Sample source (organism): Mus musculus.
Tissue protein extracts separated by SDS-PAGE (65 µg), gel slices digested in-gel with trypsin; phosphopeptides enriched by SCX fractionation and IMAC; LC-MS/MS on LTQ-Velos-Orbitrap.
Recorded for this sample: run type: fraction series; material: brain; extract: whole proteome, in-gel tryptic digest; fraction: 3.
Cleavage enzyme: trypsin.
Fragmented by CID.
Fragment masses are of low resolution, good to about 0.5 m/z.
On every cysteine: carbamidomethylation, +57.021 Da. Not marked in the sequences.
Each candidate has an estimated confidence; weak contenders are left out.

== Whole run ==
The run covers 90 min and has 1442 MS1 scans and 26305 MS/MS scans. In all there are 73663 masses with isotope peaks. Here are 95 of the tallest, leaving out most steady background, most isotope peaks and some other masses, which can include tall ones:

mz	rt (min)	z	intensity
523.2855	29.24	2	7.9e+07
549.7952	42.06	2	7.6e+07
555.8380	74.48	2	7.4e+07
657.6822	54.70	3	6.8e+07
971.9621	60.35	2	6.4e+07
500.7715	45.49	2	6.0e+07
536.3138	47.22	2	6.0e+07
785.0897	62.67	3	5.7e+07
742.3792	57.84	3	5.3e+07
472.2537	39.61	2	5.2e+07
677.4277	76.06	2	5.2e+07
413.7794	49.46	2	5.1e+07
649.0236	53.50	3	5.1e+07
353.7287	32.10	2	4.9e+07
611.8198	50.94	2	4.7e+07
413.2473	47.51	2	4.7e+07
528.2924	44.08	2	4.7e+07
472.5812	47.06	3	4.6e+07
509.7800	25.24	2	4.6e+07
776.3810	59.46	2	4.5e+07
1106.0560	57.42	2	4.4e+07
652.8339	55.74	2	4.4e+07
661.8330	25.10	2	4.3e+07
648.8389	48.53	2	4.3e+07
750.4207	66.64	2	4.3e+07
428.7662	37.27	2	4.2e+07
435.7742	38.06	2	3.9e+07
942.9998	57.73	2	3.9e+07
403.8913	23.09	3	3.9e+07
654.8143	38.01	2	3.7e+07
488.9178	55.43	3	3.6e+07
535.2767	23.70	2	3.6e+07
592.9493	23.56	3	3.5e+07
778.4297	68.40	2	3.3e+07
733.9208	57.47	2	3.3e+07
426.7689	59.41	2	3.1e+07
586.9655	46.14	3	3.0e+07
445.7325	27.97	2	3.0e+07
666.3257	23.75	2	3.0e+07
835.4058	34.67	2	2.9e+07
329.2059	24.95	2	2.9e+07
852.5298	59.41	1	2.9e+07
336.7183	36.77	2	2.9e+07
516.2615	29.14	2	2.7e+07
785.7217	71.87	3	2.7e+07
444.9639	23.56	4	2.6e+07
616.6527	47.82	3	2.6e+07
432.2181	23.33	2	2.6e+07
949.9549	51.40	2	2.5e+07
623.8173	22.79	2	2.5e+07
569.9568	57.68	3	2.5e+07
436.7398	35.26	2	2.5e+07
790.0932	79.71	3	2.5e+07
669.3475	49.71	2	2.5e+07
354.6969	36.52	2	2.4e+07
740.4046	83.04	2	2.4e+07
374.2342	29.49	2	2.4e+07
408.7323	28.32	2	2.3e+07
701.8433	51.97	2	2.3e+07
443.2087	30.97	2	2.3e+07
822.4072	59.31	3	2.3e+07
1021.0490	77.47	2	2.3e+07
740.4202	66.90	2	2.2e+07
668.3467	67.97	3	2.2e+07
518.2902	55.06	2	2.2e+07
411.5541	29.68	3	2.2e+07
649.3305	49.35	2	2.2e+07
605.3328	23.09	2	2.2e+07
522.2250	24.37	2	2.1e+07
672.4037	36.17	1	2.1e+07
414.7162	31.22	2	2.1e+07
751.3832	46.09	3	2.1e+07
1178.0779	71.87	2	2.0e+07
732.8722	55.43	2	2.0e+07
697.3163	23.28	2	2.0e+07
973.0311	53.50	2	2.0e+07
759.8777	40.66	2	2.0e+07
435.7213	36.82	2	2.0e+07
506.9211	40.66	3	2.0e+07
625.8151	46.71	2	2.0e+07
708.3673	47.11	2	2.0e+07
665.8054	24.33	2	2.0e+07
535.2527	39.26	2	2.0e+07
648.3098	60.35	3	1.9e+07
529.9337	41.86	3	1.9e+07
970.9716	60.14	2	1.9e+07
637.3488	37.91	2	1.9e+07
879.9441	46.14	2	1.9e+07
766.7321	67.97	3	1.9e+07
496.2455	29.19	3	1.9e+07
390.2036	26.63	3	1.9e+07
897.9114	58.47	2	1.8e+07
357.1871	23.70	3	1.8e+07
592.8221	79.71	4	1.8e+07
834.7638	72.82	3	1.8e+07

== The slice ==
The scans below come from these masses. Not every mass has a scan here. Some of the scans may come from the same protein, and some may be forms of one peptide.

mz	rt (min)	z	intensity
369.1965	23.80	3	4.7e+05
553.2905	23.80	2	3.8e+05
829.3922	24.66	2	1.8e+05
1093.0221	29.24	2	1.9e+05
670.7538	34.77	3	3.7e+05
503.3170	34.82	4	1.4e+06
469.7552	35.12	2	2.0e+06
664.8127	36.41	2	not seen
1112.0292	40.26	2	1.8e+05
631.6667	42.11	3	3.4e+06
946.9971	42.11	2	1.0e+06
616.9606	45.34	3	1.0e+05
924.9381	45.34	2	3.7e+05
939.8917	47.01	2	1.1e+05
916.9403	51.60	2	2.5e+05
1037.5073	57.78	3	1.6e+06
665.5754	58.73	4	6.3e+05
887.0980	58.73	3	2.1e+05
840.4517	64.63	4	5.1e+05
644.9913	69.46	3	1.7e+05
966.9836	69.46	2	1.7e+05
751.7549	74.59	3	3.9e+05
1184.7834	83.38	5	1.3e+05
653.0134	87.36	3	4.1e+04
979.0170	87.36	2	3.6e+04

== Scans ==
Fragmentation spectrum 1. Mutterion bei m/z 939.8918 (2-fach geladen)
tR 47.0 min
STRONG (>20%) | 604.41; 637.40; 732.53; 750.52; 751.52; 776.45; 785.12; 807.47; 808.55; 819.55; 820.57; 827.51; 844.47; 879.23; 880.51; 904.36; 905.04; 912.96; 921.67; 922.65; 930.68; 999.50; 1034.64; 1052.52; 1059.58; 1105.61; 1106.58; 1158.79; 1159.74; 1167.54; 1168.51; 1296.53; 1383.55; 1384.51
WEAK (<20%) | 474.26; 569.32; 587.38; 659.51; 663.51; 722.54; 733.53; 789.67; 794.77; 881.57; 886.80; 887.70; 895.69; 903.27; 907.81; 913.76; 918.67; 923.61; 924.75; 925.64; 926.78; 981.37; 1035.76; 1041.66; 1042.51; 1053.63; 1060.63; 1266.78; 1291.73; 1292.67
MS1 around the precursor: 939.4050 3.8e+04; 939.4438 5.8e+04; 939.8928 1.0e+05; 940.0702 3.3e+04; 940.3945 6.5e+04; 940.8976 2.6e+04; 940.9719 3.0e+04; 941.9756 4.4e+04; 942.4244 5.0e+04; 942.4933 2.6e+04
Best match: FYGQSEDGDEFNDSIR
Confidence in the match: very high
Alternative assignments: none close
Fragment ions: y5-NH3 587.38 | y5 604.41 | y14++ 785.12 | b7 827.51 | y7 880.51 | y7 13C 881.57 | b9-H2O 981.37 | b9 999.50 | y9 1052.52 | y9 13C 1053.63 | y10 1167.54 | y10 13C 1168.51 | y11 1296.53 | y12 1383.55 | y12 13C 1384.51

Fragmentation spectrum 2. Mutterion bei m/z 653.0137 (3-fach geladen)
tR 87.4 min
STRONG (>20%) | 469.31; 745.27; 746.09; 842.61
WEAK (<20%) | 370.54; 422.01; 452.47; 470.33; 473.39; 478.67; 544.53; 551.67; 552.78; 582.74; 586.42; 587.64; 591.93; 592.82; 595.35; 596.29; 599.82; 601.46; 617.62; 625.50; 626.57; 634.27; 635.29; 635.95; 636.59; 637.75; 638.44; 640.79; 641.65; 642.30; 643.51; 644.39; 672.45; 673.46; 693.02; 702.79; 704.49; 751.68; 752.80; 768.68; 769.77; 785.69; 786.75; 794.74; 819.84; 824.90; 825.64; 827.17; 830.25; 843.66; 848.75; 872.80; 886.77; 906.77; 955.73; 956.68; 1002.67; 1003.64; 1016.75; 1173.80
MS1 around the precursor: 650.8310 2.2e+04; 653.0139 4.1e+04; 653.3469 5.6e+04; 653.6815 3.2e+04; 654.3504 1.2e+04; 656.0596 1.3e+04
Best match: ANLAVWLSM[Oxidation]IGLAQYYK
Confidence in the match: very high
Alternative assignments: none close
Fragment ions: b4 370.54 | b5-NH3 452.47 | b5 469.31 | b5 13C 470.33 | y3 473.39 | y10++ 595.35 | y4 601.46 | b6-NH3 638.44 | y5 672.45 | y5 13C 673.46 | y12++ 745.27 | b7 768.68 | y13++ 794.74 | b15++ 824.90 | y14++ 830.25 | y7 842.61 | y7 13C 843.66 | y15++ 886.77 | y8 955.73 | b9 1002.67

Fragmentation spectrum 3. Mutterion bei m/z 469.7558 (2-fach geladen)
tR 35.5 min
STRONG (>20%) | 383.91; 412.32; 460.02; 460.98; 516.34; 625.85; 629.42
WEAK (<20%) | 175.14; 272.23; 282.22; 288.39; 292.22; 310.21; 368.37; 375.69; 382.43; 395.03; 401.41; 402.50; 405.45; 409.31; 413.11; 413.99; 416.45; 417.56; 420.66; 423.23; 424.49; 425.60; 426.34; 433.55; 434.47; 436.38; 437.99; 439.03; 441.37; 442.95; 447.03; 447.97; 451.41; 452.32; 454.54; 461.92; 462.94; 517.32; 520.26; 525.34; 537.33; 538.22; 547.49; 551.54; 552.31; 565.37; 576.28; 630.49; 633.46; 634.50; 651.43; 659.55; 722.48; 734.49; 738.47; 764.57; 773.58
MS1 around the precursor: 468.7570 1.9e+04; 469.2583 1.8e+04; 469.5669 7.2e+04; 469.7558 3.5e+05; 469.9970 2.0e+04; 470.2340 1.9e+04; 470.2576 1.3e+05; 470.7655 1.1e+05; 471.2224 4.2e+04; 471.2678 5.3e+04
Best match: N[Deamidated]GHIDIIR
Confidence in the match: very high
Alternative assignments: none close
Fragment ions: y1 175.14 | a3 282.22 | b3-H2O 292.22 | b3 310.21 | y6++ 383.91 | y3 401.41 | y3 13C 402.50 | y7++ 412.32 | b4 423.23 | prec-H2O++ 460.98 | y4 516.34 | y4 13C 517.32 | b5-H2O 520.26 | b5 538.22 | y5 629.42 | y5 13C 630.49 | b6 651.43

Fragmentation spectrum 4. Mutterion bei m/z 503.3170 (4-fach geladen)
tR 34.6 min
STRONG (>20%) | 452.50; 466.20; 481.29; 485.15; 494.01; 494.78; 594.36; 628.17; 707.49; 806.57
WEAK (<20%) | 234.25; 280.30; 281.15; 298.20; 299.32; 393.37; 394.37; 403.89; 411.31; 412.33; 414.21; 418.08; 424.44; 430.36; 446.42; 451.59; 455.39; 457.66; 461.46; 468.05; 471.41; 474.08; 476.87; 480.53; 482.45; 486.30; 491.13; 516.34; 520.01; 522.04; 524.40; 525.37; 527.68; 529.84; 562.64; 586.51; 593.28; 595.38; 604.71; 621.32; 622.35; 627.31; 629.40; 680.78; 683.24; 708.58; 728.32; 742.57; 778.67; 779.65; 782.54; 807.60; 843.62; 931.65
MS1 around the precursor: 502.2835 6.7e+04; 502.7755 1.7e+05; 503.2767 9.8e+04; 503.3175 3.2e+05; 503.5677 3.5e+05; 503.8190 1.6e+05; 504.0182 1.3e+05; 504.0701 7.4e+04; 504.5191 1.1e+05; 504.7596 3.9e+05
Best match: KPVKPPVSPKPILAQPVSK
Confidence in the match: very high
Alternative assignments: none close
Fragment ions: y2 234.25 | y4 430.36 | b13+++ 461.46 | b9++ 466.20 | y9++ 476.87 | b14+++ 485.15 | b10++ 529.84 | b18+++ or y18-H2O+++ 622.35 | y18+++ 628.17 | y7 742.57 | y15++ 779.65 | y16++ 843.62

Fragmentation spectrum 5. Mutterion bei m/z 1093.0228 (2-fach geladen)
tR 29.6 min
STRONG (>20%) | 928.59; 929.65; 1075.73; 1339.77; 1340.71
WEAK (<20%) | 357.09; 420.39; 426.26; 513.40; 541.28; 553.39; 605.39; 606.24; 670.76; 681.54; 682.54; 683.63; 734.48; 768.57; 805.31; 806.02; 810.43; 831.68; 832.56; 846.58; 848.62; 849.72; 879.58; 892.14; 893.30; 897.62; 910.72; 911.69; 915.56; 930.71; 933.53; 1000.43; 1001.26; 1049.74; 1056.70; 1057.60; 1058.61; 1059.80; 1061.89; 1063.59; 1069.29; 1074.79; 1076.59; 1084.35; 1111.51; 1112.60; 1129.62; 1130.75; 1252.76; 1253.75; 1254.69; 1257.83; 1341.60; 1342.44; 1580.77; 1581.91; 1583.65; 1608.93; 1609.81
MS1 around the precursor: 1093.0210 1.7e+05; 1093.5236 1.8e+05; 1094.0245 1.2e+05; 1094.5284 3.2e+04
Best match: SVSESSPGDSPVKPPEGSSGAAR
Confidence in the match: very high
Alternative assignments: none close
Fragment ions: y7 605.39 | y14++ 670.76 | y8 734.48 | y17++ 805.31 | b9 846.58 | y18++ 848.62 | y19++ 892.14 | b10-H2O 915.56 | y10 928.59 | y10 13C 929.65 | b10 933.53 | y22++ 1049.74 | y11 1056.70 | y11 13C 1057.60 | b12 1129.62 | b12 13C 1130.75 | y13 1252.76 | y13 13C 1253.75 | b13 1257.83 | y14 1339.77 | y14 13C 1340.71 | b16 1580.77 | b16 13C 1581.91 | y17 1608.93 | y17 13C 1609.81

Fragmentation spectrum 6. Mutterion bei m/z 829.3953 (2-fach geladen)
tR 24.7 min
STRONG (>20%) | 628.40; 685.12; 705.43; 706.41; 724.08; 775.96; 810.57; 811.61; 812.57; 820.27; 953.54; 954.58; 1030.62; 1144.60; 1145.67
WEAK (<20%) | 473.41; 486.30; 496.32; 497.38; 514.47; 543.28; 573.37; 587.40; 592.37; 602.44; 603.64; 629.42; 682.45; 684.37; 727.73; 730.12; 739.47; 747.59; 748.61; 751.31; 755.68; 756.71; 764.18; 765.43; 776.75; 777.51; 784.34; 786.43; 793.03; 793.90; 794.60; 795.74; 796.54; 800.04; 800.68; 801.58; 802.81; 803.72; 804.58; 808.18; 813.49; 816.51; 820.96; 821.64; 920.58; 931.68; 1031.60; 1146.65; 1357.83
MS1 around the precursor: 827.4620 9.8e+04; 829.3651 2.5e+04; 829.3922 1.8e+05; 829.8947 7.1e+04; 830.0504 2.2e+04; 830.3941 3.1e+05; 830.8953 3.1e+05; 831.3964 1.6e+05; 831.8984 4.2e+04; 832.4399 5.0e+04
Best match: KGDNVPQVN[Deamidated]GENTER
Confidence in the match: moderate
Alternative assignments: none close
Fragment ions: a5 486.30 | b5-H2O 496.32 | b5-NH3 497.38 | b5 514.47 | y6 705.43 | y6 13C 706.41 | b7 739.47 | y14++ 765.43 | b9 953.54 | b9 13C 954.58 | y10 1144.60 | y10 13C 1145.67 | y12 1357.83

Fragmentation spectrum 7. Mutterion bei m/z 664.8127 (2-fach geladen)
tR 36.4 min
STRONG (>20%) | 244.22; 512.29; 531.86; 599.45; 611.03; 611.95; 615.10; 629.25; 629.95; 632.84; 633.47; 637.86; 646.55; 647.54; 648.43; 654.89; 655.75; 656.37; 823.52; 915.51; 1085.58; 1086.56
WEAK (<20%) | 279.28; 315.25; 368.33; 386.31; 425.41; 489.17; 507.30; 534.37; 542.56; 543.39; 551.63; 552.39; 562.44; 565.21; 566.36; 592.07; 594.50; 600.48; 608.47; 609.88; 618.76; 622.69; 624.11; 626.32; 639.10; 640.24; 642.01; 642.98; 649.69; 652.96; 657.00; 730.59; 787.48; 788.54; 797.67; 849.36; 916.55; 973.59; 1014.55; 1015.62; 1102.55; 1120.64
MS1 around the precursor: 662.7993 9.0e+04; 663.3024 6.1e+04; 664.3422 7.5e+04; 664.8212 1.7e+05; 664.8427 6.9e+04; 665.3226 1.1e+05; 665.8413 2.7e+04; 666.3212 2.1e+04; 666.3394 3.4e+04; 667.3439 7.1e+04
Best match: ANEVQQFSYSR
Confidence in the match: high
Alternative assignments: none close
Fragment ions: y2-H2O 244.22 | b3 315.25 | a4 386.31 | y3 425.41 | y4 512.29 | y10++ 629.25 | prec-H2O++ 655.75 | y6 787.48 | y6 13C 788.54 | y7 915.51 | y7 13C 916.55 | y8 1014.55 | y8 13C 1015.62

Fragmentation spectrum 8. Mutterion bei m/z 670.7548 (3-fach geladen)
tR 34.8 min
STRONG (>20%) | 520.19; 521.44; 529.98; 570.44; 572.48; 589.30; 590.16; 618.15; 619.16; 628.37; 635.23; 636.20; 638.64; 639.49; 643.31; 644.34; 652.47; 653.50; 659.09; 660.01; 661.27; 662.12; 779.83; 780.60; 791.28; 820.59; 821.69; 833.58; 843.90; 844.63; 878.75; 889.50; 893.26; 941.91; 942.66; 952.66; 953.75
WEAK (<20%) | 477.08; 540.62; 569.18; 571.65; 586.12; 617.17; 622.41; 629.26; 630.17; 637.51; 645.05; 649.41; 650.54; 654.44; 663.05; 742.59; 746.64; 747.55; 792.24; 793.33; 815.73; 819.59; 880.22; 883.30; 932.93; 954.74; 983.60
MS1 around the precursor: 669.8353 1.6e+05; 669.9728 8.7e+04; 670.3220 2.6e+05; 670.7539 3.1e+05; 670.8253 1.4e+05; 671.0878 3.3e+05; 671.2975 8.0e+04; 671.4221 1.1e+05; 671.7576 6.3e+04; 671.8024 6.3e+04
Same neutral mass as scan 4, in a different charge state and at about the same time. Recurring here: scan 4's b10++, y7, y9++, y15++, y16++ and y18+++.
Best match: KPVKPPVSPKPILAQPVSK
Confidence in the match: very high
Alternative assignments: none close
Fragment ions: y9++ 477.08 | b10++ 529.98 | y11++ 589.30 | y18+++ 628.37 | b12++ 635.23 | y7 742.59 | b7 746.64 | y15++ 779.83 | b15++ 791.28 | b8 833.58 | y16++ 843.90 | y17++ 893.26 | y18++ 941.91 | y9 952.66 | y9 13C 953.75

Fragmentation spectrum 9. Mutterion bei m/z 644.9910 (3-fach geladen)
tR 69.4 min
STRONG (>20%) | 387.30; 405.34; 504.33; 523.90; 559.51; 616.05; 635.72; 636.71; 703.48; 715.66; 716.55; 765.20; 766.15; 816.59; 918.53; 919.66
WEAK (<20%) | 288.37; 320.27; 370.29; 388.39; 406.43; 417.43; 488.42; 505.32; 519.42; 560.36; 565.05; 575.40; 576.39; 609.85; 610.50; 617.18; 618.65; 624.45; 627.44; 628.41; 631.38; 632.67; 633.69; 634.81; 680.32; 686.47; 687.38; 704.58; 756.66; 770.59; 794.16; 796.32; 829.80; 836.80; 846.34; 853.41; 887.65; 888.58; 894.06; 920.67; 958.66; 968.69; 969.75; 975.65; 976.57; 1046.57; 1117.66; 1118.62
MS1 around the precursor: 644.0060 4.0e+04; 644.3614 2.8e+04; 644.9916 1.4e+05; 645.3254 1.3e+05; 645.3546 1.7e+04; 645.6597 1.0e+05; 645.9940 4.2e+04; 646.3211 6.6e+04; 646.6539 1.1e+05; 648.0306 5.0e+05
Best match: LEETSACLAAALQAVEEK
Confidence in the match: very high
Alternative assignments: none close
Fragment ions: y5++ 288.37 | y3-H2O 387.30 | y3-H2O 13C 388.39 | y3 405.34 | y3 13C 406.43 | b9++ 488.42 | y4 504.33 | y4 13C 505.32 | b10++ 523.90 | b11++ 559.51 | y5 575.40 | y5 13C 576.39 | b12++ 616.05 | b6 631.38 | y6-NH3 686.47 | y6 703.48 | y6 13C 704.58 | b14++ 715.66 | b15++ 765.20 | y7 816.59 | b16++ 829.80 | y16++ 846.34 | y8 887.65 | y8 13C 888.58 | b17++ 894.06 | y9 958.66 | b9 975.65 | b10 1046.57 | b11 1117.66 | b11 13C 1118.62

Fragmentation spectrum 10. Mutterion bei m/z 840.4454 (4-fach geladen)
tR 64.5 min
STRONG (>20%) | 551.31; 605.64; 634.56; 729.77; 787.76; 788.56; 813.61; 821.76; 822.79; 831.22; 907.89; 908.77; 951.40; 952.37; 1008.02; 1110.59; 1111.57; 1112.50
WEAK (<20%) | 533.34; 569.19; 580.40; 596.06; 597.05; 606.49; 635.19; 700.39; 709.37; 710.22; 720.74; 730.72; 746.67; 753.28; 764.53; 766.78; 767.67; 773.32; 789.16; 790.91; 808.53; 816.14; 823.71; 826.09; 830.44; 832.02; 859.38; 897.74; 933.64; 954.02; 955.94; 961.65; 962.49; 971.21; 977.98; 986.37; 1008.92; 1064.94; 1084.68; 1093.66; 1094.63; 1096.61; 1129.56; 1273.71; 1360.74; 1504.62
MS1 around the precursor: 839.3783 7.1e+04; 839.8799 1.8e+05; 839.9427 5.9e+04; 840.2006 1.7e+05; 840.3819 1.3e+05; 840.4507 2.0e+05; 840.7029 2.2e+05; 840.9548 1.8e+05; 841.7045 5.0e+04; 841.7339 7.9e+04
Best match: KIGELEVGQM[Oxidation]ENISPGQIIDEPIRPVN[Deamidated]IPR
Confidence in the match: low
Alternative assignments: KIGELEVGQM[Oxidation]ENISPGQ[Deamidated]IIDEPIRPVNIPR (very low); KIGELEVGQM[Oxidation]EN[Deamidated]ISPGQIIDEPIRPVNIPR (very low)
Localization is not certain.
Fragment ions, assuming the first: b10++ 551.31 | b13++ 729.77 | b8-H2O 808.53 | b15++ 821.76 | y14++ 831.22 | y15++ 859.38 | y16++ 907.89 | y17++ 951.40 | b26+++ 954.02 | b18-H2O++ 961.65 | y26+++ 977.98 | y18++ 1008.02 | b20++ 1084.68 | y20++ 1129.56

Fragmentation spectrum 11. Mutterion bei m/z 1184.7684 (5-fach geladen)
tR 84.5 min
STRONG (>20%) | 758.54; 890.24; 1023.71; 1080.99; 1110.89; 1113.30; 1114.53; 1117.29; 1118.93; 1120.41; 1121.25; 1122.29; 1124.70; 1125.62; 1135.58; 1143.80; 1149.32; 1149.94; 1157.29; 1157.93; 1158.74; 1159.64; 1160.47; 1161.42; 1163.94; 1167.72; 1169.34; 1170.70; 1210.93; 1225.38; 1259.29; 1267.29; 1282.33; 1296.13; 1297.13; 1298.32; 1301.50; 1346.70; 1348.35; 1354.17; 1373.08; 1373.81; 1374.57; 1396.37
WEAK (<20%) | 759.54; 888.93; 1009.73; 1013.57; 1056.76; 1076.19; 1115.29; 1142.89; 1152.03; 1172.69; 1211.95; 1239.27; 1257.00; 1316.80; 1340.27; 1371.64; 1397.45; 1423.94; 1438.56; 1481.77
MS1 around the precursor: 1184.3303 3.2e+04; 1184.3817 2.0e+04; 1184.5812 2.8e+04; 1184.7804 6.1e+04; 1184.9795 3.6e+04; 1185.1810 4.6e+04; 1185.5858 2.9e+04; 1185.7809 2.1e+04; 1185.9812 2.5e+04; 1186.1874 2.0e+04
Best match: none found

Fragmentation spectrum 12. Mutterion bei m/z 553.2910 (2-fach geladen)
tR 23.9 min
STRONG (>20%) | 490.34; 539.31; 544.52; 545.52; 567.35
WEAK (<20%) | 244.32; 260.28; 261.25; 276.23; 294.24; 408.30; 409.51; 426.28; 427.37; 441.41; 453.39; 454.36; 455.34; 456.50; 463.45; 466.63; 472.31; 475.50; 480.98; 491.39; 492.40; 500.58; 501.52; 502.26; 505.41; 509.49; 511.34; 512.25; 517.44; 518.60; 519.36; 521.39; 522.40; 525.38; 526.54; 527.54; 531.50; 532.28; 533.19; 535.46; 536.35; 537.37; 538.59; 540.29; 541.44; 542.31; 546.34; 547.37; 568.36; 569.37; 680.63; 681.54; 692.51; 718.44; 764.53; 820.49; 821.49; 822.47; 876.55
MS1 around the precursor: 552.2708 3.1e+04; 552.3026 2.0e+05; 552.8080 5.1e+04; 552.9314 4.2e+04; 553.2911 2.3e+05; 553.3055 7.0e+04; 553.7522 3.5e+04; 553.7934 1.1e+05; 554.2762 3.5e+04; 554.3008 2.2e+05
Best match: SSNHLPPTPR
Confidence in the match: high
Alternative assignments: none close
Fragment ions: b4-H2O 408.30 | b4 426.28 | b5 539.31 | prec-H2O++ 544.52 | y5 567.35 | y5 13C 568.36

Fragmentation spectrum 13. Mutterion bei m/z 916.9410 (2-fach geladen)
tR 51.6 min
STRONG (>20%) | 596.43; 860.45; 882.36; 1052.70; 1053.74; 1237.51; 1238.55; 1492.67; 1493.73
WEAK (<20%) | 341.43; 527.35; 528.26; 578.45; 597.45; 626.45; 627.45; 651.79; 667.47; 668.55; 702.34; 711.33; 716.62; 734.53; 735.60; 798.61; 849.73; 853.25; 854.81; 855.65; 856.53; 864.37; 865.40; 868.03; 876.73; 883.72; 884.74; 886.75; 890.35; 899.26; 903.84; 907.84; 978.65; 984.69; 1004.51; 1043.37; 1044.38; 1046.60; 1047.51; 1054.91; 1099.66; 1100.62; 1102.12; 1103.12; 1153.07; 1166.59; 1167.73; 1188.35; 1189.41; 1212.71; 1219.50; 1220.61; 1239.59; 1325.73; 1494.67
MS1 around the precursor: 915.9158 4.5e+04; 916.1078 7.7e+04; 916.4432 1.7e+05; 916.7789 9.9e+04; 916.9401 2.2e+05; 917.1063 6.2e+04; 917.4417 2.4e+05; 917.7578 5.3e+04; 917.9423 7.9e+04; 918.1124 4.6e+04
Best match: SQEYLLDEGMAPGTPPK
Confidence in the match: very high
Alternative assignments: none close
Fragment ions: y3 341.43 | y6-H2O 578.45 | y6 596.43 | y6 13C 597.45 | y7 667.47 | y7 13C 668.55 | b6-H2O 716.62 | b6 734.53 | y8 798.61 | b7 849.73 | y9 855.65 | y9 13C 856.53 | b8 978.65 | y10 984.69 | y11 1099.66 | y11 13C 1100.62 | b10 1166.59 | b10 13C 1167.73 | y12 1212.71 | b11-H2O 1219.50 | b11 1237.51 | b11 13C 1238.55 | y13 1325.73 | b14 1492.67 | b14 13C 1493.73

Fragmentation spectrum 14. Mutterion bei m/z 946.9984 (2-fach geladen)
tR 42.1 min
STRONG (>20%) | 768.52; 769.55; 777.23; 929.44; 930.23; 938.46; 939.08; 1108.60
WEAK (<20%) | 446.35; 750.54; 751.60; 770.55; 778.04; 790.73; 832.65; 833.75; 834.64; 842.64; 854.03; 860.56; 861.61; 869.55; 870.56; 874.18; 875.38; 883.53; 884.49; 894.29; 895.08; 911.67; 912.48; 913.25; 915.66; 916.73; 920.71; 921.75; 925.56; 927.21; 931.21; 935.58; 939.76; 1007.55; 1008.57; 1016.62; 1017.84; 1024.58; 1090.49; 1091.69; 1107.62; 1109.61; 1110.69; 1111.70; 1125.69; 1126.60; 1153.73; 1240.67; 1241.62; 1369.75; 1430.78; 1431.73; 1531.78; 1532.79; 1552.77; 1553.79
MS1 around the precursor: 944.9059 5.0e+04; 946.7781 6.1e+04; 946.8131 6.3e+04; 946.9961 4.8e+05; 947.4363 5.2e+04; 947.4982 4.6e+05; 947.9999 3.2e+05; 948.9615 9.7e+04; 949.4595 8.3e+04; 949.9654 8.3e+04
Best match: QVLPSGASHFTPPQTPTK
Confidence in the match: very high
Alternative assignments: none close
Fragment ions: y4 446.35 | y7-H2O 750.54 | y7 768.52 | y7 13C 769.55 | y15++ 777.23 | y16++ 833.75 | b9-NH3 860.56 | b9-NH3 13C 861.61 | y8 869.55 | y8 13C 870.56 | prec-H2O++ 938.46 | b10-NH3 1007.55 | y9 1016.62 | b10 1024.58 | b11-H2O 1107.62 | b11-NH3 1108.60 | b11 1125.69 | b11 13C 1126.60 | y10 1153.73 | y11 1240.67 | y11 13C 1241.62 | b14-NH3 1430.78 | b14-NH3 13C 1431.73 | b15-NH3 1531.78 | b15-NH3 13C 1532.79 | y15 1552.77 | y15 13C 1553.79

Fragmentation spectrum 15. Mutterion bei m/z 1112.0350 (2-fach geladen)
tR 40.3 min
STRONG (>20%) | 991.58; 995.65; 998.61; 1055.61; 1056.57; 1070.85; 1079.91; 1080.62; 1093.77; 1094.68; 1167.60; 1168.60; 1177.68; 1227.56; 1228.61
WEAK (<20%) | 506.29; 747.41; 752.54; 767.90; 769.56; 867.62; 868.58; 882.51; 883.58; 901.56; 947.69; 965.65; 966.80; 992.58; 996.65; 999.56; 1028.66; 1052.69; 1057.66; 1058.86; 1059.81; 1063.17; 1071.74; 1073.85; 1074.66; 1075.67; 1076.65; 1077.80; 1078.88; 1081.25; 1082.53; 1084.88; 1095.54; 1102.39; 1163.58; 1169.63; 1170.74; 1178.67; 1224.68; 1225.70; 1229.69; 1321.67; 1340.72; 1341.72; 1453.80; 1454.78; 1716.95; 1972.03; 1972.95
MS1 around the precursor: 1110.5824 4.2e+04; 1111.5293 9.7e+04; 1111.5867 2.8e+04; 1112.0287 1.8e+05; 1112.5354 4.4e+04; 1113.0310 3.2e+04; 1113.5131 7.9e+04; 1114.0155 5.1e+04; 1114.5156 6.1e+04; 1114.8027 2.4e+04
Best match: HISSSQELLGDGPPGPGSPM[Oxidation]SR picked at isotope +1
Confidence in the match: high
Alternative assignments: none close
Fragment ions: y4 506.29 | y7 747.41 | b7-NH3 752.54 | b7 769.56 | b8 882.51 | y9 901.56 | b9 995.65 | b9 13C 996.65 | y10 998.61 | y10 13C 999.56 | b10 1052.69 | y11 1055.61 | y11 13C 1056.57 | b11 1167.60 | b11 13C 1168.60 | b12 1224.68 | b12 13C 1225.70 | y13 1227.56 | b13 1321.67 | y14 1340.72 | y15 1453.80 | y15 13C 1454.78 | b18 1716.95 | y20 1972.03 | y20 13C 1972.95

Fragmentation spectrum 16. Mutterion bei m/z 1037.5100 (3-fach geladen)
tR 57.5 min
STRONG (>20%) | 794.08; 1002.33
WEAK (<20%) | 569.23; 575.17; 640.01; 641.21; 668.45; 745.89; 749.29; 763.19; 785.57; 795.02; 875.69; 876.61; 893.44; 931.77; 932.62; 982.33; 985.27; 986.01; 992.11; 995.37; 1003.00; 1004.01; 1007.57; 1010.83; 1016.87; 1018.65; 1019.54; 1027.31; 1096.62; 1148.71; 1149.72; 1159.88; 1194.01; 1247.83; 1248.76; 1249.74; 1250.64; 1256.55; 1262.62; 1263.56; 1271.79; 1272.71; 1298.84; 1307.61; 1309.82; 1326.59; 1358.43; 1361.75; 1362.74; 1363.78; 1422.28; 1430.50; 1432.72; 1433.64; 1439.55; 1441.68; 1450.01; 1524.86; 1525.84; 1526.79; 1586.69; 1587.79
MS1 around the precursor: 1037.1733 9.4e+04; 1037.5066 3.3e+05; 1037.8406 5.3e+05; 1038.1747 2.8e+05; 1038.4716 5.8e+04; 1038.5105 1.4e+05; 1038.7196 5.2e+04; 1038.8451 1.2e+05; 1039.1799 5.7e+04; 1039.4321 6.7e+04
Best match: VLSANLHGGSLVVNYPYDDNEQGVATYSK
Confidence in the match: very high
Alternative assignments: none close
Fragment ions: y5 569.23 | y6 668.45 | b15++ 763.19 | y14++ 794.08 | y15++ 875.69 | y16++ 932.62 | y9 or y17++ 982.33 | y10 1096.62 | b12 1148.71 | b12 13C 1149.72 | b13 1247.83 | b13 13C 1248.76 | b24++ 1271.79 | y12 1326.59 | b14 1361.75 | b14 13C 1362.74 | b15 1524.86 | b15 13C 1525.84 | y14 1586.69 | y14 13C 1587.79

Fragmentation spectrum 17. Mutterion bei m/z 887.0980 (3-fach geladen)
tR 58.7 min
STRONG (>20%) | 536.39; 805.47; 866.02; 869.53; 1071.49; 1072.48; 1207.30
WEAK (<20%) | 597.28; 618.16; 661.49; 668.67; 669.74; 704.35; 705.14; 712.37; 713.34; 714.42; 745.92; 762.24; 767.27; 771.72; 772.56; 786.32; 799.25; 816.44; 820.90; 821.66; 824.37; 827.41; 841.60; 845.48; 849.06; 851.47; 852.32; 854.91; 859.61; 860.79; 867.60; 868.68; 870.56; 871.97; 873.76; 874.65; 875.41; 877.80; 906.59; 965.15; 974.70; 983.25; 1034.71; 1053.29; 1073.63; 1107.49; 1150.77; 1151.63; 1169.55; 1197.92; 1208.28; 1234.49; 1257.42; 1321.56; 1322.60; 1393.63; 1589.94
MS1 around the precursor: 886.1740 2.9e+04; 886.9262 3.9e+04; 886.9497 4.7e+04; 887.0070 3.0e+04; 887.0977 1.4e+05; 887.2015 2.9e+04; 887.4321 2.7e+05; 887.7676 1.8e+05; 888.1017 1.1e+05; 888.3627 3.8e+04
Best match: FVLSGNLHGGSVVASYPFDDSPEHK
Confidence in the match: very high
Alternative assignments: none close
Fragment ions: y9++ 536.39 | y5 597.28 | b6 or y10++ 618.16 | y6 712.37 | y23+++ 805.47 | y7 827.41 | b8-NH3 851.47 | y18++ 965.15 | y9 1071.49 | y9 13C 1072.48 | y22++ 1150.77 | y23++ 1207.30 | y10 1234.49 | y11 1321.56 | y11 13C 1322.60

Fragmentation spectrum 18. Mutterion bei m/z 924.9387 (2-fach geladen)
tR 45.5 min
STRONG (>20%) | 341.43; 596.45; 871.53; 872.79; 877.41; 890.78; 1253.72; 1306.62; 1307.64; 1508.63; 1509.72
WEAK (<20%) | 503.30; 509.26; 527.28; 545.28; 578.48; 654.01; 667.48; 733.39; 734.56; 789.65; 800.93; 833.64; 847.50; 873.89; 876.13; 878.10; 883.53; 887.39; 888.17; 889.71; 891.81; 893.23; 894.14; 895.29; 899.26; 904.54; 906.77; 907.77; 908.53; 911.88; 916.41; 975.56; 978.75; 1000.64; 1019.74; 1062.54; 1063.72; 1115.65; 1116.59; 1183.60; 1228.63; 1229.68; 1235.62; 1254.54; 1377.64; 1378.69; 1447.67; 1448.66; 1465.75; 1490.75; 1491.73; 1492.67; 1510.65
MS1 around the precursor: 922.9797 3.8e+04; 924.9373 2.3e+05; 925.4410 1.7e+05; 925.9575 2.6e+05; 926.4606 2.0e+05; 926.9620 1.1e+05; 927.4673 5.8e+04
Relative to scan 13, the neutral mass is about 16.00 Da heavier. Recurring here: scan 13's b6, y3, y6 and y7. Moved by the same mass: that scan's b11 to 1253.72, b14 to 1508.63, y9 to 871.53, y10 to 1000.64, y11 to 1115.65.
Best match: SQEYLLDEGM[Oxidation]APGTPPK
Confidence in the match: high
Alternative assignments: none close
Fragment ions: y3 341.43 | y6-H2O 578.48 | y6 596.45 | y7 667.48 | b6 734.56 | y9 871.53 | y16-H2O++ 872.79 | y10 1000.64 | y11 1115.65 | y11 13C 1116.59 | y12 1228.63 | y12 13C 1229.68 | b11-H2O 1235.62 | b11 1253.72 | b11 13C 1254.54 | b14-H2O 1490.75 | b14-NH3 1491.73 | b14-NH3 13C 1492.67 | b14 1508.63 | b14 13C 1509.72

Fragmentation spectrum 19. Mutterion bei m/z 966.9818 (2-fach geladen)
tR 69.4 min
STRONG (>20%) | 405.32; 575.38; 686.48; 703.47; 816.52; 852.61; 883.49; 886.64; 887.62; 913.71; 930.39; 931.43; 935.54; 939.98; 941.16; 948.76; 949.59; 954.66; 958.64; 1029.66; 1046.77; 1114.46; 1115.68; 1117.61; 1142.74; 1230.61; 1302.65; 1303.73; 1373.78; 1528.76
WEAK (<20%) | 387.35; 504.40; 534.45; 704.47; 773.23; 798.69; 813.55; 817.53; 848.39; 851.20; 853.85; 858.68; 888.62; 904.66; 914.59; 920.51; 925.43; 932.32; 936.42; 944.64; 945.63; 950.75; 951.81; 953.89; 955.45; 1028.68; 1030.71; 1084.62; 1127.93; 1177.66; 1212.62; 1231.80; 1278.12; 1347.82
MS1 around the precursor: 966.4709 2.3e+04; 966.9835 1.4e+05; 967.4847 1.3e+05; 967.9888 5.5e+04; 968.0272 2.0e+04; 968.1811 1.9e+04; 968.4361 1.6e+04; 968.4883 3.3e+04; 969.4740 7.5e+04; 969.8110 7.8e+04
The same neutral mass as scan 9, in a different charge state and at about the same time. The peaks in common include that scan's b11, y3, y4, y5, y6, y7, y8 and y9.
Best match: LEETSACLAAALQAVEEK
Confidence in the match: very high
Alternative assignments: none close
Fragment ions: y3 405.32 | y4 504.40 | y5 575.38 | y6-NH3 686.48 | y6 703.47 | y6 13C 704.47 | y7 816.52 | y7 13C 817.53 | y8 887.62 | y8 13C 888.62 | y9 958.64 | y10 1029.66 | y10 13C 1030.71 | b11 1117.61 | y11 1142.74 | b12-H2O 1212.62 | b12 1230.61 | b12 13C 1231.80 | y12 1302.65 | y12 13C 1303.73 | y13 1373.78 | b15 1528.76

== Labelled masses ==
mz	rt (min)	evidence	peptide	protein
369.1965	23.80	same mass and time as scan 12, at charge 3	SSNHLPPTPR	Caskin1
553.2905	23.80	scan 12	SSNHLPPTPR	Caskin1
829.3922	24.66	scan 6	KGDNVPQVN[Deamidated]GENTER (uncertain)	Scaf8, if the peptide is right
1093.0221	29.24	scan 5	SVSESSPGDSPVKPPEGSSGAAR	Caskin1
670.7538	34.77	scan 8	KPVKPPVSPKPILAQPVSK	a variant or close relative of Caskin1
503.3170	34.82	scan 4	KPVKPPVSPKPILAQPVSK	a variant or close relative of Caskin1
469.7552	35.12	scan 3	N[Deamidated]GHIDIIR	Caskin1
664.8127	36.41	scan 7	ANEVQQFSYSR	Dock5
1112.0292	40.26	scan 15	HISSSQELLGDGPPGPGSPM[Oxidation]SR picked at isotope +1	Caskin1
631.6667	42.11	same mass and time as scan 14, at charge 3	QVLPSGASHFTPPQTPTK	Caskin1
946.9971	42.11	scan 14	QVLPSGASHFTPPQTPTK	Caskin1
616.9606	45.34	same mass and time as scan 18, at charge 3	SQEYLLDEGM[Oxidation]APGTPPK	Caskin1
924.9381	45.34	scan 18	SQEYLLDEGM[Oxidation]APGTPPK	Caskin1
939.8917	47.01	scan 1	FYGQSEDGDEFNDSIR	Dock5
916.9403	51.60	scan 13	SQEYLLDEGMAPGTPPK	Caskin1
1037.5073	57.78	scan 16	VLSANLHGGSLVVNYPYDDNEQGVATYSK	Cpd
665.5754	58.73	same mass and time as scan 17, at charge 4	FVLSGNLHGGSVVASYPFDDSPEHK	Cpd
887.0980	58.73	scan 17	FVLSGNLHGGSVVASYPFDDSPEHK	Cpd
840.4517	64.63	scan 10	KIGELEVGQM[Oxidation]ENISPGQIIDEPIRPVN[Deamidated]IPR (only a guess)	Myo5a, if the peptide is right
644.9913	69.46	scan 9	LEETSACLAAALQAVEEK	Caskin1
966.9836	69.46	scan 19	LEETSACLAAALQAVEEK	Caskin1
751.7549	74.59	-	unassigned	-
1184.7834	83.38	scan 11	unassigned	-
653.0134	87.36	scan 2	ANLAVWLSM[Oxidation]IGLAQYYK	Caskin1
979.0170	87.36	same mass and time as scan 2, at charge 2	ANLAVWLSM[Oxidation]IGLAQYYK	Caskin1

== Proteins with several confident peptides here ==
- Scans 1 and 7: 2 peptides of Dedicator of cytokinesis protein 5 (Dock5, B2RY04). These scans cover residues 777-792 and 1456-1466 of its 1868 residues.
- Scans 2, 3, 4, 5, 8, 9, 12, 13, 14, 15, 18 and 19: 9 peptides of Caskin-1 (Caskin1, Q6P9K8) or of its close relatives.
- Scans 16 and 17: 2 peptides of Carboxypeptidase D (Cpd, O89001). These scans cover residues 249-273 and 664-692 of its 1377 residues.